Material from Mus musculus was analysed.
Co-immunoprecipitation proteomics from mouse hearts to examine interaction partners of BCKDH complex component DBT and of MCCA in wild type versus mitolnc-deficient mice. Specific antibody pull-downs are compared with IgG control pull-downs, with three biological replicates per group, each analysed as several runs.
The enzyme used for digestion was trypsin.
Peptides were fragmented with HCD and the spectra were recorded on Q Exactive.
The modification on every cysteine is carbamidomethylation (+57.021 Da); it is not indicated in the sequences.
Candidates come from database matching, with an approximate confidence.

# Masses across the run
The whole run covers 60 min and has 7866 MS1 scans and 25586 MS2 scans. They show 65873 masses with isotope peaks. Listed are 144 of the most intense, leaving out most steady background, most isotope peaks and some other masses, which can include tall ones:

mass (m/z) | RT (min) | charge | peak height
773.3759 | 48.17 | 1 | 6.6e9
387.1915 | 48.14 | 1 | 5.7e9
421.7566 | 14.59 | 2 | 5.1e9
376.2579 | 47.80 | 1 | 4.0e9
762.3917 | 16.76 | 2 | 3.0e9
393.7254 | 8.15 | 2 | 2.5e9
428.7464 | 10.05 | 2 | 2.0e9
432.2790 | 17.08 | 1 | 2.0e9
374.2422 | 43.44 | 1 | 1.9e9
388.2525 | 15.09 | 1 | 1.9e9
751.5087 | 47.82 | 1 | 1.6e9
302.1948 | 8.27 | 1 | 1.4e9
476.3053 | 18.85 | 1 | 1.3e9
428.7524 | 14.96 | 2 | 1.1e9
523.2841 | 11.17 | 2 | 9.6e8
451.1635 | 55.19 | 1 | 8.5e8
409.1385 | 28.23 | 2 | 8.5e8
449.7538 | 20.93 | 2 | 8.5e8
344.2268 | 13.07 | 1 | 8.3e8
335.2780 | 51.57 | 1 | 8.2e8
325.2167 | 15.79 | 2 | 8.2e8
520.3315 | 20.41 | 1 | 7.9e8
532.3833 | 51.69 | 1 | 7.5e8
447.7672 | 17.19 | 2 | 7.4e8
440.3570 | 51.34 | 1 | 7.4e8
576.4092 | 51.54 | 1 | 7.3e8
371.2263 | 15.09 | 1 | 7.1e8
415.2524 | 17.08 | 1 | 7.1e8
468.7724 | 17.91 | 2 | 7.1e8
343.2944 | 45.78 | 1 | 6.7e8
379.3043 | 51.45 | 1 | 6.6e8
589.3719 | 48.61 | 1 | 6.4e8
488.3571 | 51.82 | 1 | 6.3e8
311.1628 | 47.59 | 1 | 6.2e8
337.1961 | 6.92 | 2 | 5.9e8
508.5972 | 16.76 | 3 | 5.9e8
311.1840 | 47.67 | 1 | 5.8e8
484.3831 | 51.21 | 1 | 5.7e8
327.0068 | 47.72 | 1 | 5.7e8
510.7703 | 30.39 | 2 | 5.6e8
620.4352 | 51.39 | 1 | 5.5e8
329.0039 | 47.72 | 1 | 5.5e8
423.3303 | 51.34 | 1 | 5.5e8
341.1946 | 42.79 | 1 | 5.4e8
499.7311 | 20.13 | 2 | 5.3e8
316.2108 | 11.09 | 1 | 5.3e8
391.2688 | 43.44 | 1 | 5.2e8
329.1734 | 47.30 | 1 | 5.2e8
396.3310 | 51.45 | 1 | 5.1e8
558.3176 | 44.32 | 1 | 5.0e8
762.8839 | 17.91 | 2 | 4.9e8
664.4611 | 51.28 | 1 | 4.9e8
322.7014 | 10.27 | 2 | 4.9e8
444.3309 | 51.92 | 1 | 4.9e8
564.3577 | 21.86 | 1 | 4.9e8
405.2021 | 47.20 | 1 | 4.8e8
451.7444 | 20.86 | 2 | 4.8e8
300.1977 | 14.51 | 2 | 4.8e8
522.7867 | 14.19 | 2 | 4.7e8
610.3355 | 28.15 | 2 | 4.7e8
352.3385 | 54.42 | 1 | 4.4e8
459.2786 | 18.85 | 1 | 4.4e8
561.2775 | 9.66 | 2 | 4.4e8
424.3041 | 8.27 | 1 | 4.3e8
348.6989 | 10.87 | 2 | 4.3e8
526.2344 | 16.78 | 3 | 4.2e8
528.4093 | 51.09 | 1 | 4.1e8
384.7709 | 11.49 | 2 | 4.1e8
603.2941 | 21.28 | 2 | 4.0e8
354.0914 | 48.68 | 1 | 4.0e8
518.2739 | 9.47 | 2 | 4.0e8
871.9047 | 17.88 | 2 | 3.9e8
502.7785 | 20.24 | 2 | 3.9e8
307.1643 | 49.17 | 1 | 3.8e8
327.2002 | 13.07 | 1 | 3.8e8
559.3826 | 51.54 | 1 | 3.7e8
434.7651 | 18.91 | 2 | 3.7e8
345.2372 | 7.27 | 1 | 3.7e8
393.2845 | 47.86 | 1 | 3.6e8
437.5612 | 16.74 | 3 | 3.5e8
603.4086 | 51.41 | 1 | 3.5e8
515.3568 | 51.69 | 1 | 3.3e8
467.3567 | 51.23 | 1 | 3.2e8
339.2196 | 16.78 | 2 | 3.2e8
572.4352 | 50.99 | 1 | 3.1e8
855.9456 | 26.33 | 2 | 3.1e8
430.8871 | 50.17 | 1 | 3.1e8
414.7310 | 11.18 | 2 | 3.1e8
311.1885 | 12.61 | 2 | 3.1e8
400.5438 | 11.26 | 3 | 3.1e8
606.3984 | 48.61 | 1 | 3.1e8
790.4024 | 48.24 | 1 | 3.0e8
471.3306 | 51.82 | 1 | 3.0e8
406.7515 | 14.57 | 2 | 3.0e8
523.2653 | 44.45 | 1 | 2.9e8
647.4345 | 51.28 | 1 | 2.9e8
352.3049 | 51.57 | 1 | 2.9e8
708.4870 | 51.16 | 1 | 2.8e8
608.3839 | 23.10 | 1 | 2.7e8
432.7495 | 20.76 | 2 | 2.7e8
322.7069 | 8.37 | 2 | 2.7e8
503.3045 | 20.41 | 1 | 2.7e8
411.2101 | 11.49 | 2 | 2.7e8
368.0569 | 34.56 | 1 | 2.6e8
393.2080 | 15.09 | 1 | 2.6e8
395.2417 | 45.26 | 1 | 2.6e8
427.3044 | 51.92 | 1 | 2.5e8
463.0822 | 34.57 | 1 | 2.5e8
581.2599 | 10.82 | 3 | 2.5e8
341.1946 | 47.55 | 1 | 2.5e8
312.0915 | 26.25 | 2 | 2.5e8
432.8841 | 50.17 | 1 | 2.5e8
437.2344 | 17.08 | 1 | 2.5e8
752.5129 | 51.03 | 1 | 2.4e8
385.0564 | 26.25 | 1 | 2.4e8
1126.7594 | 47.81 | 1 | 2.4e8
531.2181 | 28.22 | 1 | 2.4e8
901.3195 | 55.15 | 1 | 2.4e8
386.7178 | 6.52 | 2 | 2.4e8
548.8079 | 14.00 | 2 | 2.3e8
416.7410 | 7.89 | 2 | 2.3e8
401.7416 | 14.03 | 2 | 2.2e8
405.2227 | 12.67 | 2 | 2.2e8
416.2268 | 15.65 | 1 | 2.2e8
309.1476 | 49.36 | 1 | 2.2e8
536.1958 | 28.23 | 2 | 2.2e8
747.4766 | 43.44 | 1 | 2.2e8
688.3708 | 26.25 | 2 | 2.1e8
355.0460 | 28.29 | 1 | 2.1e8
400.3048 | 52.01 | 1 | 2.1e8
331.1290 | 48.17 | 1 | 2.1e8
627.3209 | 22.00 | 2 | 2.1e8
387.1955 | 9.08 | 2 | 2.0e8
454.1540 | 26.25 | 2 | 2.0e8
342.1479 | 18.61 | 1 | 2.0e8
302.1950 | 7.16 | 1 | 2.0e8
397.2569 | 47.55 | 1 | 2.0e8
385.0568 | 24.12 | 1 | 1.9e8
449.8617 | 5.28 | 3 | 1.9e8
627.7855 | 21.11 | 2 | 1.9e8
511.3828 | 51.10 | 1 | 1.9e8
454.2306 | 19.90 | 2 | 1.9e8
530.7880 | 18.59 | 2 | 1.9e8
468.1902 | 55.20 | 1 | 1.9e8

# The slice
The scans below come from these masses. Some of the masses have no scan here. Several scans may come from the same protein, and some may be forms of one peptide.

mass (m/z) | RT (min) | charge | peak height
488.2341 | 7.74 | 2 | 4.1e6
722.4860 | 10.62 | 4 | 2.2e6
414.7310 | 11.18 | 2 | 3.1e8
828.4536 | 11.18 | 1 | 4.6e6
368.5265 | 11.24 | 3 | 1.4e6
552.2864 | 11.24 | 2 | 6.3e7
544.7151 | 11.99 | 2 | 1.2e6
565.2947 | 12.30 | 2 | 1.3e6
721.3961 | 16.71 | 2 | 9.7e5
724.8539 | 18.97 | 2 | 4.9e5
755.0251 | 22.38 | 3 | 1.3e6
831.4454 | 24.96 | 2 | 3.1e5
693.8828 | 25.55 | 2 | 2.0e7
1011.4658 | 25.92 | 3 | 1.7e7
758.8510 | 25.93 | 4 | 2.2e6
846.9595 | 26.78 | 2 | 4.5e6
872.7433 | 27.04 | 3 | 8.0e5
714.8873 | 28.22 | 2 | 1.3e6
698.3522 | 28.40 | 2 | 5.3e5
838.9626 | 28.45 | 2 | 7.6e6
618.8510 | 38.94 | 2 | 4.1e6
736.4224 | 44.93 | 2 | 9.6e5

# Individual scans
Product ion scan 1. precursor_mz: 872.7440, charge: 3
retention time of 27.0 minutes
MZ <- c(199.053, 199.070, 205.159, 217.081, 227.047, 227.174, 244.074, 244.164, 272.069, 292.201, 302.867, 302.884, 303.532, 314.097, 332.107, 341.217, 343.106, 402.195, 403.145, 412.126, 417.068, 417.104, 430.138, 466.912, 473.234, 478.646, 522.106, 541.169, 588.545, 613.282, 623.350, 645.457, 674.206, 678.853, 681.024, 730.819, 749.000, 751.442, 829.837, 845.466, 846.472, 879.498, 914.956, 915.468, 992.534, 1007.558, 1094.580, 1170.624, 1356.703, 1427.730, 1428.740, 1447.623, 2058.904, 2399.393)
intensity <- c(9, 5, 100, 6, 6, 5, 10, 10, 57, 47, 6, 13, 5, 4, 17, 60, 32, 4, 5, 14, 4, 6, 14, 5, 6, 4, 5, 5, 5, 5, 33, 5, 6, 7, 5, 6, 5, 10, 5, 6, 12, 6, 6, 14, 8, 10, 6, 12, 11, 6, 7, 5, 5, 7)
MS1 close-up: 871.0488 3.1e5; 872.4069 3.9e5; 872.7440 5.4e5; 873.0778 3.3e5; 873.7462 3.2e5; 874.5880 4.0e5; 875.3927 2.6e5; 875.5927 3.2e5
Peptide call: CQASESIGNELAWYQQKPGQPPK, fairly high, 90%
Fragment ions: 244.164 y2 | 272.069 b2-NH3 | 341.217 y3 | 343.106 b3-NH3 | 430.138 b4-NH3 | 623.350 y6 | 678.853 y11 2+ | 751.442 y7 | 879.498 y8 | 1007.558 y9 | 1170.624 y10 | 1356.703 y11 | 1427.730 y12 | 1428.740 y12 M+1

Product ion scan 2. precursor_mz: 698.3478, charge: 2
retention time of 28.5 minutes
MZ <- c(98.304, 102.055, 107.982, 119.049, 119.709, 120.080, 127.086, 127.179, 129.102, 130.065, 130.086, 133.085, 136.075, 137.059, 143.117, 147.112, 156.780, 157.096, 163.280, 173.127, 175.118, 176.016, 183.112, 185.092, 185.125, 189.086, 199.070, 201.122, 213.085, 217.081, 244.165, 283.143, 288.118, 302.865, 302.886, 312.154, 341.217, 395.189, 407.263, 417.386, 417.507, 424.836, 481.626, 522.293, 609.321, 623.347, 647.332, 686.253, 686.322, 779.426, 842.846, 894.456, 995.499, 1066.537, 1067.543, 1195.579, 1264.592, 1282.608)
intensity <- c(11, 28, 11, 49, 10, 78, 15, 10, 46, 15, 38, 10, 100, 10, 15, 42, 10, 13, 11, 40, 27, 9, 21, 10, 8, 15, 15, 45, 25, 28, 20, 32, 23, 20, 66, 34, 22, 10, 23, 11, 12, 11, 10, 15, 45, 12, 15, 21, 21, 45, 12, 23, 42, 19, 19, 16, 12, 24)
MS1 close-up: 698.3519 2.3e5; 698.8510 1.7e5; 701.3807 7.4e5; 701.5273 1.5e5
Peptide call: ISEATDGLSDFLK, fairly high, 90%
Source protein: Immunoglobulin G-binding protein G (spg, P06654, Streptococcus sp.), a common contaminant
Fragment ions: 102.055 immonium E | 120.080 immonium F | 129.102 y1-H2O | 130.086 y1-NH3 | 147.112 y1 | 173.127 a2 | 183.112 b2-H2O | 189.086 int. SE-CO | 199.070 int. SE-H2O | 201.122 b2 | 217.081 int. SE | 288.118 int. SEA | 312.154 b3-H2O | 407.263 y3 | 522.293 y4 | 609.321 y5 | 779.426 y7 | 894.456 y8 | 995.499 y9 | 1066.537 y10 | 1067.543 y10 M+1 | 1195.579 y11 | 1264.592 y12-H2O | 1282.608 y12

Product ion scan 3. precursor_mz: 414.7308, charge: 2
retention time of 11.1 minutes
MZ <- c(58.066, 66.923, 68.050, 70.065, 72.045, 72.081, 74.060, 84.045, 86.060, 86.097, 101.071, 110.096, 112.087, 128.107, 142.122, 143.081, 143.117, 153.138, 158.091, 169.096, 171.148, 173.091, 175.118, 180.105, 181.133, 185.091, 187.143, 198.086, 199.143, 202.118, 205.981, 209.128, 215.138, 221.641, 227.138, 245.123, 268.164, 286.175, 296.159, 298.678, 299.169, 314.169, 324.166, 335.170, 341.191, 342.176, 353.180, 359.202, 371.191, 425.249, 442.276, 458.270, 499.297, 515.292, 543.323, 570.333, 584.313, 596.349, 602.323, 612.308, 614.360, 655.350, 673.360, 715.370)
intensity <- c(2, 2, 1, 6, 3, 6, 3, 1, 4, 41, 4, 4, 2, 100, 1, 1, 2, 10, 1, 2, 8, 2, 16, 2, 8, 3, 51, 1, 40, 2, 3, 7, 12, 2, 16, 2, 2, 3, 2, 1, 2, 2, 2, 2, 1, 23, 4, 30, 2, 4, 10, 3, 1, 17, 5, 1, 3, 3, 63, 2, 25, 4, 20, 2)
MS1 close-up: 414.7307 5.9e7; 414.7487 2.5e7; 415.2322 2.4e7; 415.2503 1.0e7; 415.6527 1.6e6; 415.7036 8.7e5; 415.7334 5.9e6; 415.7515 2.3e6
Peptide call: LAEGVPSR, high, 98%
Source protein: Immunoglobulin kappa variable 12-44 (Igkv12-44, A0A140T8M2)
Fragment ions: 70.065 immonium P | 72.081 immonium V | 84.045 immonium E-H2O | 86.097 immonium L/I | 112.087 immonium R-NH3 | 158.091 y1-NH3 | 175.118 y1 | 245.123 y2-NH3 | 286.175 a3 | 296.159 b3-H2O | 314.169 b3 | 341.191 y3-H2O | 342.176 y3-NH3 | 353.180 b4-H2O | 359.202 y3 | 371.191 b4 | 458.270 y4 | 515.292 y5 | 715.370 y7

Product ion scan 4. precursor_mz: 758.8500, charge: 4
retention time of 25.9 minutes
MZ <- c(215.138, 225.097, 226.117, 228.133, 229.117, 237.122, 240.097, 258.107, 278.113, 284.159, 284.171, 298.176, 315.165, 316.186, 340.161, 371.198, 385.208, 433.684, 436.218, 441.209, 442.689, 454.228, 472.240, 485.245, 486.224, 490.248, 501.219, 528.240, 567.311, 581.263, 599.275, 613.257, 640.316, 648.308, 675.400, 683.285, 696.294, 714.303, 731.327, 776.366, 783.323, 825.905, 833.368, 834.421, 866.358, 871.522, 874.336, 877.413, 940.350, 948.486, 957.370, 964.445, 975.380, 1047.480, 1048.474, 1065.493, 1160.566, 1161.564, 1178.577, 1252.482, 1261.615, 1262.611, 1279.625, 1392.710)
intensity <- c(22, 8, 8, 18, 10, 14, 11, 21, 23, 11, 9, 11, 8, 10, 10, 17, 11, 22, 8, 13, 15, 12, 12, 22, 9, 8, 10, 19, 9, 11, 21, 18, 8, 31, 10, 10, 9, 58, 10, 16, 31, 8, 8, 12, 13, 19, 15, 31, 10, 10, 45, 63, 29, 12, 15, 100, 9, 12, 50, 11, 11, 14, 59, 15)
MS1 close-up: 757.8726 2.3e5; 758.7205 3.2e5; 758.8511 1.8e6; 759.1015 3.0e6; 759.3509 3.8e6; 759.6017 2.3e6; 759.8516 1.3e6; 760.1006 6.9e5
Peptide call: TPQNSADCTYNLSSTLTLTSTQYNSHK, fairly high, 95%
Fragment ions: 215.138 int. TL | 225.097 int. SH | 226.117 int. PQ | 228.133 int. NL | 278.113 int. YN | 284.171 y2 | 298.176 int. TLT-H2O | 315.165 int. NLS | 316.186 int. TLT | 340.161 int. PQN | 371.198 y3 | 441.209 b4 | 485.245 y4 | 528.240 b5 | 581.263 b6-H2O | 599.275 b6 | 613.257 int. PQNSAD | 640.316 y11 2+ | 648.308 y5 | 696.294 b7-H2O | 714.303 b7 | 776.366 y6 | 825.905 y15-NH3 2+ | 834.421 y15 2+ | 874.336 b8 | 877.413 y7 | 957.370 b9-H2O | 964.445 y8 | 975.380 b9 | 1047.480 y9-H2O | 1048.474 y9-NH3 | 1065.493 y9 | 1160.566 y10-H2O | 1161.564 y10-H2O M+1 | 1178.577 y10 | 1252.482 b11 | 1261.615 y11-H2O | 1262.611 y11-H2O M+1 | 1279.625 y11 | 1392.710 y12

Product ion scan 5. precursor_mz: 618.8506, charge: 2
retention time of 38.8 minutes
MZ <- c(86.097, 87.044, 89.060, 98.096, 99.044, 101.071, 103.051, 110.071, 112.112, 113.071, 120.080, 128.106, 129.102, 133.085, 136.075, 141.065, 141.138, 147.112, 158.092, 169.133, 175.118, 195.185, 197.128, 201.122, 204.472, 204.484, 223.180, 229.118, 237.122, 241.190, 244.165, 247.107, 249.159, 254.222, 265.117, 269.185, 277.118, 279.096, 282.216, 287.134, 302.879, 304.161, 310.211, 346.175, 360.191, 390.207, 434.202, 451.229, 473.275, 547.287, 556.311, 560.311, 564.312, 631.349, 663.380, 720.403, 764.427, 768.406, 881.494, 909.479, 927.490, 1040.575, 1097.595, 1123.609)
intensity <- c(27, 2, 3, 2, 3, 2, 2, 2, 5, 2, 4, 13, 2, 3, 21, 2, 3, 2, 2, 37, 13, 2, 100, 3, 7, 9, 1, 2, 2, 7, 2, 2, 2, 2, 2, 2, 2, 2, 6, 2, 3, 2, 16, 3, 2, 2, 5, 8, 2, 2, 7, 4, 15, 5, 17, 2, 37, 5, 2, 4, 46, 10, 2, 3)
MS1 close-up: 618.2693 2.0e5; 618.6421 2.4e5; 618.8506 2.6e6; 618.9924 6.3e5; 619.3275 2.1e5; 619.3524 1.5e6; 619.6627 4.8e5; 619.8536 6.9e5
Peptide call: (+26)-LGIYTVLFER, fairly high, 85%
Source protein: Mitochondrial 2-oxoglutarate/malate carrier protein (Slc25a11, Q9CR62)
Fragment ions: 86.097 immonium L/I | 112.112 a1 | 120.080 immonium F | 136.075 immonium Y | 158.092 y1-NH3 | 169.133 a2 | 175.118 y1 | 197.128 b2 | 201.122 int. TV | 237.122 int. YT-CO | 247.107 int. YT-H2O | 265.117 int. YT | 277.118 int. FE | 282.216 a3 | 287.134 y2-NH3 | 304.161 y2 | 310.211 b3 | 434.202 y3-NH3 | 451.229 y3 | 473.275 b4 | 547.287 y4-NH3 | 556.311 b5-H2O | 564.312 y4 | 663.380 y5 | 764.427 y6 | 909.479 y7-H2O | 927.490 y7 | 1040.575 y8 | 1097.595 y9

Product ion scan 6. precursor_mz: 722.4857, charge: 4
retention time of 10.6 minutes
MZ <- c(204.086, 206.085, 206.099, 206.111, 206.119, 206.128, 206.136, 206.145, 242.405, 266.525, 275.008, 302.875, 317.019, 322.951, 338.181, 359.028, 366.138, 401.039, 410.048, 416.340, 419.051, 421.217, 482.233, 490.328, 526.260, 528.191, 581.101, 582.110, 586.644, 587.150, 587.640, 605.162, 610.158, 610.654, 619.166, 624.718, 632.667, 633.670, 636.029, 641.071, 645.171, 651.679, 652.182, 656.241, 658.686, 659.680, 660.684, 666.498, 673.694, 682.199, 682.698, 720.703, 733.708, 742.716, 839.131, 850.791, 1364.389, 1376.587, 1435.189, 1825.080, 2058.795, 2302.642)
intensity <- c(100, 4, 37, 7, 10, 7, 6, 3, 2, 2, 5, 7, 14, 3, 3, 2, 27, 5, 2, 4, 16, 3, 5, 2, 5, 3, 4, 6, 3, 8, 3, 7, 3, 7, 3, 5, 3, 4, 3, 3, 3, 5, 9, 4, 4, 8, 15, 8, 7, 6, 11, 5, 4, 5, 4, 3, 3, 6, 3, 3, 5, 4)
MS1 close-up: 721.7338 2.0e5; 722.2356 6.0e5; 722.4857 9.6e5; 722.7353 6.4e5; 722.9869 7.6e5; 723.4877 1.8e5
Peptide call: no peptide assigned

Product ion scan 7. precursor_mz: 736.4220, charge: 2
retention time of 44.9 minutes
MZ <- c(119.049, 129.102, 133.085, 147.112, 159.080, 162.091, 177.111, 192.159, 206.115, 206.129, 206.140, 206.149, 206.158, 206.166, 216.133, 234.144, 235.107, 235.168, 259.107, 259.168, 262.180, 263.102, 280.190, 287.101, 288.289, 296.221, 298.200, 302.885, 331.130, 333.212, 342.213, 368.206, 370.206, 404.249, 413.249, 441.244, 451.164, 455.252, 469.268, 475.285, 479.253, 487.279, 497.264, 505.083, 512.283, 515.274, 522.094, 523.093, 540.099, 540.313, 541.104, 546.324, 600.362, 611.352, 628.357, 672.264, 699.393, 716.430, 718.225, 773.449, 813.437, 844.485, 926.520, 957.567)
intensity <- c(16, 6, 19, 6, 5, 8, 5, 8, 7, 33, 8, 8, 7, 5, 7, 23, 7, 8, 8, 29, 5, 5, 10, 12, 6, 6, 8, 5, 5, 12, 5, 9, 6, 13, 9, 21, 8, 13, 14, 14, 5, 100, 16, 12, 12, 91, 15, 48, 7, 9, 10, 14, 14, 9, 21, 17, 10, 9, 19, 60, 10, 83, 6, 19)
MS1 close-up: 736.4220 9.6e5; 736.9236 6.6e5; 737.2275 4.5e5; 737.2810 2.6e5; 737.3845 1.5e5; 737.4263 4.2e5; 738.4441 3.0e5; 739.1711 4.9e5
Peptide call: AALAVMAGAGALAVASK, medium, 75%
Source protein: Immunoglobulin G-binding protein G (spg, P06654, Streptococcus sp.), a common contaminant, if the peptide is right
Fragment ions: 129.102 y1-H2O | 147.112 y1 | 216.133 y2-H2O | 234.144 y2 | 404.249 y4 | 475.285 y5 | 515.274 y12-NH3 2+ | 716.430 y8 | 844.485 y10

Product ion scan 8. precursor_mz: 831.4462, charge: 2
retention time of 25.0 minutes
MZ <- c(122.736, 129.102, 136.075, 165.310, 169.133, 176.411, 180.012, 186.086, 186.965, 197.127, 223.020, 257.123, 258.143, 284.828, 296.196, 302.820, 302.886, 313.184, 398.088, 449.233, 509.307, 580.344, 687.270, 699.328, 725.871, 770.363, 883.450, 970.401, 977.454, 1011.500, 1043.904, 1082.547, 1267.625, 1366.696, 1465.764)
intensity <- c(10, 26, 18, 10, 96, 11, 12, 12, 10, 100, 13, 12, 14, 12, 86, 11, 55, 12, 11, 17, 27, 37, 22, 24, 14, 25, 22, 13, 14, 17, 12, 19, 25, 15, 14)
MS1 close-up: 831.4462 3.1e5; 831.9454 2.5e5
Peptide call: (+26)-AVVVNAAQLASYSQSK, fairly high, 85%
Source protein: Mitochondrial 2-oxoglutarate/malate carrier protein (Slc25a11, Q9CR62)
Fragment ions: 129.102 y1-H2O | 136.075 immonium Y | 169.133 a2 | 186.086 int. NA | 197.127 b2 | 257.123 int. NAA | 296.196 b3 | 313.184 int. VVN | 449.233 y4 | 509.307 b5 | 580.344 b6 | 699.328 y6 | 770.363 y7 | 883.450 y8 | 1011.500 y9 | 1082.547 y10 | 1267.625 y12 | 1366.696 y13 | 1465.764 y14

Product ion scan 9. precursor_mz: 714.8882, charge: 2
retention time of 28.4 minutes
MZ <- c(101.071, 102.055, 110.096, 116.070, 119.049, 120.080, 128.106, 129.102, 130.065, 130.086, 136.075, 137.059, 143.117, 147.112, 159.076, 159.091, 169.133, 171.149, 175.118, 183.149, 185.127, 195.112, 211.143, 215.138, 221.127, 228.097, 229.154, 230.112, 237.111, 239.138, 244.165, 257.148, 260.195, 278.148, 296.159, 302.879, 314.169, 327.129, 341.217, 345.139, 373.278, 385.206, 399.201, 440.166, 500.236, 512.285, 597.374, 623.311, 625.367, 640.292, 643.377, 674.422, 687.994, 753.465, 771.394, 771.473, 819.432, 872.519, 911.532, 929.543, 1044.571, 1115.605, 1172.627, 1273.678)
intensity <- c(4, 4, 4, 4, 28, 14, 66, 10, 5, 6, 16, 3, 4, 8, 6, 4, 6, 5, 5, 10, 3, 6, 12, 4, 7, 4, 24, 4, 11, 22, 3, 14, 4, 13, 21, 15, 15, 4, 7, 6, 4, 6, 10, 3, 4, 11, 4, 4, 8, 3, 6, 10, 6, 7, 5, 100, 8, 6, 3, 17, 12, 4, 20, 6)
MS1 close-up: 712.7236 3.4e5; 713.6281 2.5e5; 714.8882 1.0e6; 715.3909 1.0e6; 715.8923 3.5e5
Peptide call: (ac)-LTGADGTPPGFLLK, fairly high, 85%
Source protein: Mitochondrial 2-oxoglutarate/malate carrier protein (Slc25a11, Q9CR62)
Fragment ions: 120.080 immonium F | 128.106 a1 | 129.102 y1-H2O | 130.086 y1-NH3 | 147.112 y1 | 159.076 int. TG | 195.112 int. PP | 229.154 a2 | 230.112 int. TGA | 239.138 b2-H2O | 257.148 b2 | 260.195 y2 | 296.159 b3-H2O | 314.169 b3 | 345.139 int. TGAD | 373.278 y3 | 385.206 b4 | 399.201 int. PPGF | 500.236 b5 | 512.285 int. PPGFL | 625.367 int. PPGFLL | 640.292 b7-H2O | 674.422 y6 | 771.473 y7 | 872.519 y8 | 911.532 y9-H2O | 929.543 y9 | 1044.571 y10 | 1115.605 y11 | 1172.627 y12 | 1273.678 y13

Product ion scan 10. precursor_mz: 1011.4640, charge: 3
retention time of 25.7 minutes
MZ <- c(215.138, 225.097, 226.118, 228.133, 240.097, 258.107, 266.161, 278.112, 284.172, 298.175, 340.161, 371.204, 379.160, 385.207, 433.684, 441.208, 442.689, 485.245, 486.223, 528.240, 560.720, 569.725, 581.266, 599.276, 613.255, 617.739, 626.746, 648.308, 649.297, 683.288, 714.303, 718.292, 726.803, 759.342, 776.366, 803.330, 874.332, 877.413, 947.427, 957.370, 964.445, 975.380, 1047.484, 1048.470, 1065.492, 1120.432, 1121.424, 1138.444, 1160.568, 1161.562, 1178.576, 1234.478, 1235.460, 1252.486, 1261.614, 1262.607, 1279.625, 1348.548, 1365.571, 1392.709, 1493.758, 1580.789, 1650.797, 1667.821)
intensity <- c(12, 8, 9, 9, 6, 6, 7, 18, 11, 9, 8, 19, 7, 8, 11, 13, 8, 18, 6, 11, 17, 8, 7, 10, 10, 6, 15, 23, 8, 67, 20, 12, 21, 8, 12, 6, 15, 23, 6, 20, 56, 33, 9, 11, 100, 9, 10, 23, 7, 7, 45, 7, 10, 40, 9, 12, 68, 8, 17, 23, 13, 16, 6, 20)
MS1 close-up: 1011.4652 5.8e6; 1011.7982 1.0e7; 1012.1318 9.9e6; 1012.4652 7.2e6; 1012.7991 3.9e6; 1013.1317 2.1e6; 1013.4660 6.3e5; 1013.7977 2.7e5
Peptide call: PTQNSADCTYNLSSTLTLTSTQYNSHK, low, 55%; or TPQNSADCTYNLSSTLTLTSTQYNSHK, very low, 20%
Two adjacent residues could be the other way round.
Fragment ions (top candidate): 215.138 int. TL | 225.097 int. SH | 228.133 int. NL | 266.161 y2-H2O | 278.112 int. YN | 284.172 y2 | 371.204 y3 | 379.160 int. TYN | 441.208 b4 | 485.245 y4 | 528.240 b5 | 581.266 b6-H2O | 599.276 b6 | 648.308 y5 | 714.303 b7 | 759.342 y6-NH3 | 776.366 y6 | 874.332 b8 | 877.413 y7 | 947.427 y8-NH3 | 957.370 b9-H2O | 964.445 y8 | 975.380 b9 | 1047.484 y9-H2O | 1048.470 y9-NH3 | 1065.492 y9 | 1120.432 b10-H2O | 1121.424 b10-NH3 | 1138.444 b10 | 1160.568 y10-H2O | 1161.562 y10-H2O M+1 | 1178.576 y10 | 1234.478 b11-H2O | 1235.460 b11-NH3 | 1252.486 b11 | 1261.614 y11-H2O | 1262.607 y11-NH3 | 1279.625 y11 | 1348.548 b12-NH3 | 1365.571 b12 | 1392.709 y12 | 1493.758 y13 | 1580.789 y14 | 1650.797 y15-NH3 | 1667.821 y15

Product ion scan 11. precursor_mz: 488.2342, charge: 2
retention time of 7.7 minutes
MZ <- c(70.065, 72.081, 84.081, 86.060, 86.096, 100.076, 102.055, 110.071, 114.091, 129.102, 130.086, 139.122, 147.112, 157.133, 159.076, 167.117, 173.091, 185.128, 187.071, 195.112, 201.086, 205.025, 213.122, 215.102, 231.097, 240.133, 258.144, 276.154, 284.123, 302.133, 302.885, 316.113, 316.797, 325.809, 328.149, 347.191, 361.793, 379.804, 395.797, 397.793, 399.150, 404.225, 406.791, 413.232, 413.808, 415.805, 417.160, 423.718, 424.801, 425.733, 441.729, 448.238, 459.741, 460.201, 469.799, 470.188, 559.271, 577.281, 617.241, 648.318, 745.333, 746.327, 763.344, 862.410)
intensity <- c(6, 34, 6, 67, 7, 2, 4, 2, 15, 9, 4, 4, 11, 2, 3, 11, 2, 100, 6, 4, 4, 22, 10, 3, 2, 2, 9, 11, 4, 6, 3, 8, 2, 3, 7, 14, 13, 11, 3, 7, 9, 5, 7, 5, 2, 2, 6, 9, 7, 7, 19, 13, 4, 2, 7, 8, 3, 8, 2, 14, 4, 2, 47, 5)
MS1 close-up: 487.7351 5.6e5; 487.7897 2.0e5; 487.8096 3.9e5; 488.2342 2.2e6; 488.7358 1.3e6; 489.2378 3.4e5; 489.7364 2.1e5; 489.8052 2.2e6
Peptide call: (ac)-AVDAETAEK, medium, 80%
Source protein: Immunoglobulin G-binding protein G (spg, P06654, Streptococcus sp.), a common contaminant, if the peptide is right
Fragment ions: 72.081 immonium V | 84.081 immonium K-NH3 | 86.060 a1 | 102.055 immonium E | 129.102 y1-H2O | 130.086 y1-NH3 | 147.112 y1 | 159.076 int. DA-CO | 173.091 int. TA | 185.128 a2 | 187.071 int. DA | 195.112 b2-H2O | 201.086 int. AE | 213.122 b2 | 215.102 int. VD | 231.097 int. ET | 258.144 y2-H2O | 276.154 y2 | 284.123 int. AET-H2O | 302.133 int. AET | 316.113 int. DAE | 328.149 b3 | 347.191 y3 | 417.160 int. DAET | 448.238 y4 | 559.271 y5-H2O | 577.281 y5 | 648.318 y6 | 745.333 y7-H2O | 763.344 y7 | 862.410 y8

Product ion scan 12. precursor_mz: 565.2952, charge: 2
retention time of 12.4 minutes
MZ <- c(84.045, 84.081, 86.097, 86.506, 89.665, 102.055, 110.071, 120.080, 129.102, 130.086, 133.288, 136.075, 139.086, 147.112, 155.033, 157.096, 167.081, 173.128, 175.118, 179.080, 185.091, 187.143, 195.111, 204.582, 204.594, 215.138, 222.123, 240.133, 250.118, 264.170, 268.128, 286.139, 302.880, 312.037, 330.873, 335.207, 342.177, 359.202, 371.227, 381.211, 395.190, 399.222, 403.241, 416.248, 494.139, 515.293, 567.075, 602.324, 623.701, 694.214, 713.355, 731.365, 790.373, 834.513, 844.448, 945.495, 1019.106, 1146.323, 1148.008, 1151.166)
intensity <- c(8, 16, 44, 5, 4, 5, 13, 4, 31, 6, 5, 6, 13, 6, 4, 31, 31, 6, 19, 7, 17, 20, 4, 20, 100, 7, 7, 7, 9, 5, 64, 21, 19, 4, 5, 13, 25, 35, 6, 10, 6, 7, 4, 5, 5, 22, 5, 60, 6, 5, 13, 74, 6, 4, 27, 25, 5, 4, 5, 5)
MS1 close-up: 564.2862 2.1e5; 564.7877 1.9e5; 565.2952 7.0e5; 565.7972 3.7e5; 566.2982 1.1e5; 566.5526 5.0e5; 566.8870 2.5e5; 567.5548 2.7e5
Peptide call: (+26)-ASTLESGVPSR, fairly high, 85%
Fragment ions: 84.045 immonium E-H2O | 86.097 immonium L/I | 102.055 immonium E | 157.096 a2 | 167.081 b2-H2O | 175.118 y1 | 185.091 b2 | 187.143 int. TL-CO | 215.138 int. TL | 268.128 b3-H2O | 286.139 b3 | 342.177 y3-NH3 | 359.202 y3 | 371.227 a4 | 381.211 b4-H2O | 399.222 b4 | 515.293 y5 | 602.324 y6 | 713.355 y7-H2O | 731.365 y7 | 844.448 y8 | 945.495 y9

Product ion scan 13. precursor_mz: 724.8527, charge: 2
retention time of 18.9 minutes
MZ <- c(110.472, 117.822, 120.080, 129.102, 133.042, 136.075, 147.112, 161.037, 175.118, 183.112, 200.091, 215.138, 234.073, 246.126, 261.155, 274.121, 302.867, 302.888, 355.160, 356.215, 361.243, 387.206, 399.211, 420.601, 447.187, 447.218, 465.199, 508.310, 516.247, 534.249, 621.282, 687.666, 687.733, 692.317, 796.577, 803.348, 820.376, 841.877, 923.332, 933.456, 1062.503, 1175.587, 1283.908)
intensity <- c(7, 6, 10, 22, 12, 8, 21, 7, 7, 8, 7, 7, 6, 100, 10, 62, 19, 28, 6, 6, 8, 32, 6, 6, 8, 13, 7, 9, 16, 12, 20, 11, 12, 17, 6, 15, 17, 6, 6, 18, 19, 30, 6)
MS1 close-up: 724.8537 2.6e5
Peptide call: CLLQ(deam)IQASSGENK, high, 99%
Source protein: Mitochondrial carnitine/acylcarnitine carrier protein (Slc25a20, Q9Z2Z6)
Fragment ions: 129.102 y1-H2O | 133.042 a1 | 147.112 y1 | 246.126 a2 | 261.155 y2 | 274.121 b2 | 356.215 int. LLQ(deam) | 387.206 b3 | 447.218 y4 | 516.247 b4 | 534.249 y5 | 621.282 y6 | 692.317 y7 | 803.348 y8-NH3 | 820.376 y8 | 933.456 y9 | 1062.503 y10 | 1175.587 y11

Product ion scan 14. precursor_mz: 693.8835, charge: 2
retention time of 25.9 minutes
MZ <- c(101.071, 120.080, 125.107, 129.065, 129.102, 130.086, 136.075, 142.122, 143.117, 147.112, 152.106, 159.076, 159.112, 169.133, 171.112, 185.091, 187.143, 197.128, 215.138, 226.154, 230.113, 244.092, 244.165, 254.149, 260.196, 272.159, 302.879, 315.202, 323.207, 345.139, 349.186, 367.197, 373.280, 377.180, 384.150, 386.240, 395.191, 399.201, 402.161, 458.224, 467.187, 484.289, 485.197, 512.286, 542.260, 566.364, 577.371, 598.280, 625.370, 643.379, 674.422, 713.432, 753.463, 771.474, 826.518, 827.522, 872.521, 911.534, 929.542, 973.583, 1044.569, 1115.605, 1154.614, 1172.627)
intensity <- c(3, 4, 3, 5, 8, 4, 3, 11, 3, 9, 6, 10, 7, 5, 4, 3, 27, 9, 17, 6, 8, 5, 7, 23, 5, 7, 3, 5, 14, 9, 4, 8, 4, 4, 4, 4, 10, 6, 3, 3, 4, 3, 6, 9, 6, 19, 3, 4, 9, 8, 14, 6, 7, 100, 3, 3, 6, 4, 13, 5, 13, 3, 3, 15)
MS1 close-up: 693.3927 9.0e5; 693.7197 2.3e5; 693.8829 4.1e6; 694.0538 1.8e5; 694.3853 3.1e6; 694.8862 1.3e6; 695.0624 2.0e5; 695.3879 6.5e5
Against scan 9, this peptide measures about 42.01 Da lighter. The peaks in common include that scan's y3, y6, y7, y8, y9, y10, y11 and y12. Shifted by that mass: scan 9's b2 to 215.138, b3 to 272.159, b5 to 458.224.
Peptide call: LTGADGTPPGFLLK, high, 99%
Source protein: Mitochondrial 2-oxoglutarate/malate carrier protein (Slc25a11, Q9CR62)
Fragment ions: 101.071 int. GA-CO | 120.080 immonium F | 129.065 int. GA | 129.102 y1-H2O | 130.086 y1-NH3 | 147.112 y1 | 159.076 int. TG | 187.143 a2 | 197.128 b2-H2O | 215.138 b2 | 230.113 int. TGA | 244.092 int. GAD | 244.165 a3 | 254.149 b3-H2O | 260.196 y2 | 272.159 b3 | 345.139 int. TGAD | 373.280 y3 | 386.240 y7 2+ | 399.201 int. PPGF | 458.224 b5 | 512.286 int. PPGFL | 577.371 y5 | 598.280 b7-H2O | 625.370 int. PPGFLL | 674.422 y6 | 771.474 y7 | 872.521 y8 | 911.534 y9-H2O | 929.542 y9 | 1044.569 y10 | 1115.605 y11 | 1154.614 y12-H2O | 1172.627 y12

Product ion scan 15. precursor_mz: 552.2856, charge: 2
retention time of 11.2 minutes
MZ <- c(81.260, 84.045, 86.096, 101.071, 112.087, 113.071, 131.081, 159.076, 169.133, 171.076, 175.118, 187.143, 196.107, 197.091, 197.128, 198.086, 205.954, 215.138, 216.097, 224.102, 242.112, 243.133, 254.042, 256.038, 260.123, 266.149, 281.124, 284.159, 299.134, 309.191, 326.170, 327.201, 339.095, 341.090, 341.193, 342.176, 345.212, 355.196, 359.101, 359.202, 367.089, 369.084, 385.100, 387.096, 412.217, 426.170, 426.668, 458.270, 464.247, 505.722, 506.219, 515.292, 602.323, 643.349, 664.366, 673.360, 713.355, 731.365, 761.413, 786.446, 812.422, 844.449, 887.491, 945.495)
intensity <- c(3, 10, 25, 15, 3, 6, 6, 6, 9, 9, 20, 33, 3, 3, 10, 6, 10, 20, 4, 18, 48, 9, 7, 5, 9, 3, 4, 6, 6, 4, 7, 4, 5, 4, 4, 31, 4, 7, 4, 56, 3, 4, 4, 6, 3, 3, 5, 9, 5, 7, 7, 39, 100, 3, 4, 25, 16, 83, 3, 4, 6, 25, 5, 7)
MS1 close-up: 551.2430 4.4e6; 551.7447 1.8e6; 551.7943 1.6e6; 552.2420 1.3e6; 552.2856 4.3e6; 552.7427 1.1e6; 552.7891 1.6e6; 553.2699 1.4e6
Relative to scan 12, the neutral mass is about 26.02 Da lighter. Shared peaks include scan 12's y1, y3, y5, y6, y7, y8 and y9. Shifted by that mass: scan 12's b2 to 159.076, b3 to 260.123.
Peptide call: ASTLESGVPSR, high, 99%
Fragment ions: 84.045 immonium E-H2O | 86.096 immonium L/I | 112.087 immonium R-NH3 | 131.081 a2 | 159.076 b2 | 169.133 int. VP-CO | 175.118 y1 | 187.143 int. TL-CO | 197.128 int. VP | 215.138 int. TL | 242.112 b3-H2O | 243.133 int. LE | 260.123 b3 | 266.149 int. VPS-H2O | 284.159 int. VPS | 341.193 y3-H2O | 342.176 y3-NH3 | 355.196 b4-H2O | 359.202 y3 | 458.270 y4 | 464.247 y9-H2O 2+ | 515.292 y5 | 602.323 y6 | 713.355 y7-H2O | 731.365 y7 | 844.449 y8 | 945.495 y9

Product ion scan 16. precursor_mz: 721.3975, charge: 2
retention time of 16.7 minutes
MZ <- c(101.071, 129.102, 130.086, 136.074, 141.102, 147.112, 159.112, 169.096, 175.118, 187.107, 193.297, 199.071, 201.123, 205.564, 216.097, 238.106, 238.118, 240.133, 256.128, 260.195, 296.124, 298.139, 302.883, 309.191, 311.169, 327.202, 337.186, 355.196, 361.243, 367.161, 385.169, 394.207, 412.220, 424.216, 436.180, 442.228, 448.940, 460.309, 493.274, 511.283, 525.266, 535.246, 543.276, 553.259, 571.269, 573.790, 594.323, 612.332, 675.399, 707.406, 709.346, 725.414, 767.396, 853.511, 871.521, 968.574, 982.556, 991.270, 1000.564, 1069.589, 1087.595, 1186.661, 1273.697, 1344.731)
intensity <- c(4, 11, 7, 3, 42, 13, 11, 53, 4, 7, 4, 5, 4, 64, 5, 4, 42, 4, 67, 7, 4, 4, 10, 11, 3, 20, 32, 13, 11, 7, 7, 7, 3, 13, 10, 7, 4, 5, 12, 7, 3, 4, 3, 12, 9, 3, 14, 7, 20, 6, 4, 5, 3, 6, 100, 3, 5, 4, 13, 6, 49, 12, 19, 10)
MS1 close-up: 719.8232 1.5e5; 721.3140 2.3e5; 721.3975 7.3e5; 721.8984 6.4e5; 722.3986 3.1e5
Peptide call: PASVSEPVGGTVTIK, high, 99%
Fragment ions: 129.102 y1-H2O | 130.086 y1-NH3 | 141.102 a2 | 147.112 y1 | 159.112 int. SV-CO | 169.096 b2 | 187.107 int. SV | 201.123 int. TV | 216.097 int. GGT | 238.118 b3-H2O | 256.128 b3 | 260.195 y2 | 311.169 int. PVGG | 327.202 a4 | 337.186 b4-H2O | 355.196 b4 | 361.243 y3 | 412.220 int. PVGGT | 424.216 b5-H2O | 442.228 b5 | 460.309 y4 | 511.283 int. PVGGTV | 543.276 a6 | 553.259 b6-H2O | 571.269 b6 | 675.399 y7 | 767.396 b8 | 853.511 y9-H2O | 871.521 y9 | 982.556 y10-H2O | 1000.564 y10 | 1069.589 y11-H2O | 1087.595 y11 | 1186.661 y12 | 1273.697 y13 | 1344.731 y14

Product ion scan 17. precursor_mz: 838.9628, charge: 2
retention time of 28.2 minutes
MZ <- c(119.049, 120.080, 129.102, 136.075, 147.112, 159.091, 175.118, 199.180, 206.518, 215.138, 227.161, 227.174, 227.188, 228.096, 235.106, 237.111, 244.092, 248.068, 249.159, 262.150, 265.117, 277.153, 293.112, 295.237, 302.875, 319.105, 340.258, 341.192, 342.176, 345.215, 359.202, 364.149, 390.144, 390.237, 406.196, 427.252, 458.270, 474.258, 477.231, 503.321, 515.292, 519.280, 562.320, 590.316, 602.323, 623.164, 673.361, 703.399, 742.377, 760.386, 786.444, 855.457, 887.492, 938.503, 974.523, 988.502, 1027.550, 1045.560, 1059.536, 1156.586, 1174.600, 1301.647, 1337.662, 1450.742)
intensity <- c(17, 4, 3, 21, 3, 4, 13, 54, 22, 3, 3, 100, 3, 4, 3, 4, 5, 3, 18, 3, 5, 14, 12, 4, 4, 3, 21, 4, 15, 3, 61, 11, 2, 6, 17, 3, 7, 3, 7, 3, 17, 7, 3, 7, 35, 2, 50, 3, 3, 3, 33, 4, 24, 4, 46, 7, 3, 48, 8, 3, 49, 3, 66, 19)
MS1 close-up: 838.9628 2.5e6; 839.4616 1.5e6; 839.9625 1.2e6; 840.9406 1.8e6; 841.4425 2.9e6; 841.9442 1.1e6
Peptide call: LLIYGATSLETGVPSR, medium, 75%
Fragment ions: 136.075 immonium Y | 175.118 y1 | 199.180 a2 | 227.174 b2 | 249.159 int. IY-CO | 262.150 y2 | 277.153 int. IY | 340.258 b3 | 341.192 y3-H2O | 342.176 y3-NH3 | 359.202 y3 | 390.237 int. LIY | 458.270 y4 | 503.321 b4 | 515.292 y5 | 1156.586 y12-H2O | 1174.600 y12 | 1337.662 y13 | 1450.742 y14

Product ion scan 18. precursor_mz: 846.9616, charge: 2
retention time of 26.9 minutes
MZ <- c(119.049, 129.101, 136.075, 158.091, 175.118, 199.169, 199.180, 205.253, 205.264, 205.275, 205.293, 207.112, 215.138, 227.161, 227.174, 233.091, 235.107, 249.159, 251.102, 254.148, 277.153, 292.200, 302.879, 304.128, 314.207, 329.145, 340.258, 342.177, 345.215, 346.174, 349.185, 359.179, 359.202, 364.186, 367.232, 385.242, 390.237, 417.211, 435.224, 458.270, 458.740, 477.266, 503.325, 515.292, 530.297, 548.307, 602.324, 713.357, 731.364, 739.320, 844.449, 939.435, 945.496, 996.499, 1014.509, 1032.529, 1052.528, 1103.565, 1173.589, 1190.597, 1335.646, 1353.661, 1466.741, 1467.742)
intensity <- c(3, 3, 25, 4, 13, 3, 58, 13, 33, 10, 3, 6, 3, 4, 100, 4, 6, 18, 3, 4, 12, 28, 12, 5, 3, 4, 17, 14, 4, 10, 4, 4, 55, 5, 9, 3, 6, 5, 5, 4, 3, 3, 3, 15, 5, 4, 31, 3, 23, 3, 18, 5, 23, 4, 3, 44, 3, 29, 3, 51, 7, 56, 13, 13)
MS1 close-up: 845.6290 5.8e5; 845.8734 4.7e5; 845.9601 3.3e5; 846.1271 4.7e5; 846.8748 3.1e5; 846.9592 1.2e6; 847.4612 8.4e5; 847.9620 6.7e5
Peptide call: LLIYSGSTLQ(deam)SGIPSR, low, 55%
Source protein: Immunoglobulin kappa variable 16-104 (Igkv16-104, A0A0B4J1I1), if the peptide is right
Fragment ions: 136.075 immonium Y | 158.091 y1-NH3 | 175.118 y1 | 199.180 a2 | 215.138 int. TL | 227.174 b2 | 233.091 int. YS-H2O | 249.159 int. IY-CO | 251.102 int. YS | 277.153 int. IY | 340.258 b3 | 342.177 y3-NH3 | 346.174 int. IYS-H2O | 359.202 y3 | 364.186 int. IYS | 390.237 int. LIY | 477.266 int. LIYS | 503.325 b4 | 1103.565 y11 | 1190.597 y12 | 1335.646 y13-H2O | 1353.661 y13 | 1466.741 y14 | 1467.742 y14 M+1

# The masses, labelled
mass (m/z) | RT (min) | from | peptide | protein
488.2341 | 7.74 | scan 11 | (ac)-AVDAETAEK (uncertain) | spg of Streptococcus sp., a contaminant, if the peptide is right
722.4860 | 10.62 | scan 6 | unlabelled | -
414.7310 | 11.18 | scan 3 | LAEGVPSR | Igkv12-44
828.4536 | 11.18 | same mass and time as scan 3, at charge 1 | LAEGVPSR | Igkv12-44
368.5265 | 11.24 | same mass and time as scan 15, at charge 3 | ASTLESGVPSR | -
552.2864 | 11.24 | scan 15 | ASTLESGVPSR | -
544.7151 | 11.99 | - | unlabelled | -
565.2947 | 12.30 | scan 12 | (+26)-ASTLESGVPSR | -
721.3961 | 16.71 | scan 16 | PASVSEPVGGTVTIK | -
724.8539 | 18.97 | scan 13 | CLLQ(deam)IQASSGENK | Slc25a20
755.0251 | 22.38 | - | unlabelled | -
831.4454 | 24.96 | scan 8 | (+26)-AVVVNAAQLASYSQSK | Slc25a11
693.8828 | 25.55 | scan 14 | LTGADGTPPGFLLK | Slc25a11
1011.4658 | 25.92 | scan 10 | PTQNSADCTYNLSSTLTLTSTQYNSHK (uncertain) | -
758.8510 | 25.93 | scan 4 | TPQNSADCTYNLSSTLTLTSTQYNSHK | -
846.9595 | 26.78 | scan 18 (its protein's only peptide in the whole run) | LLIYSGSTLQ(deam)SGIPSR (uncertain) | Igkv16-104, if the peptide is right (rests on one peptide)
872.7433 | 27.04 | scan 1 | CQASESIGNELAWYQQKPGQPPK | -
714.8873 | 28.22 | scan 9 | (ac)-LTGADGTPPGFLLK | Slc25a11
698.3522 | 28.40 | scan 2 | ISEATDGLSDFLK | spg of Streptococcus sp., a contaminant
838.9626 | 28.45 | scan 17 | LLIYGATSLETGVPSR (uncertain) | -
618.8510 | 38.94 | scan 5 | (+26)-LGIYTVLFER | Slc25a11
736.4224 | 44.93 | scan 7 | AALAVMAGAGALAVASK (uncertain) | spg of Streptococcus sp., a contaminant, if the peptide is right

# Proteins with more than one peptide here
- Scans 5, 8, 9 and 14: 3 peptides of Mitochondrial 2-oxoglutarate/malate carrier protein (Slc25a11, Q9CR62). These scans cover residues 99-122 and 191-206 of its 314 residues.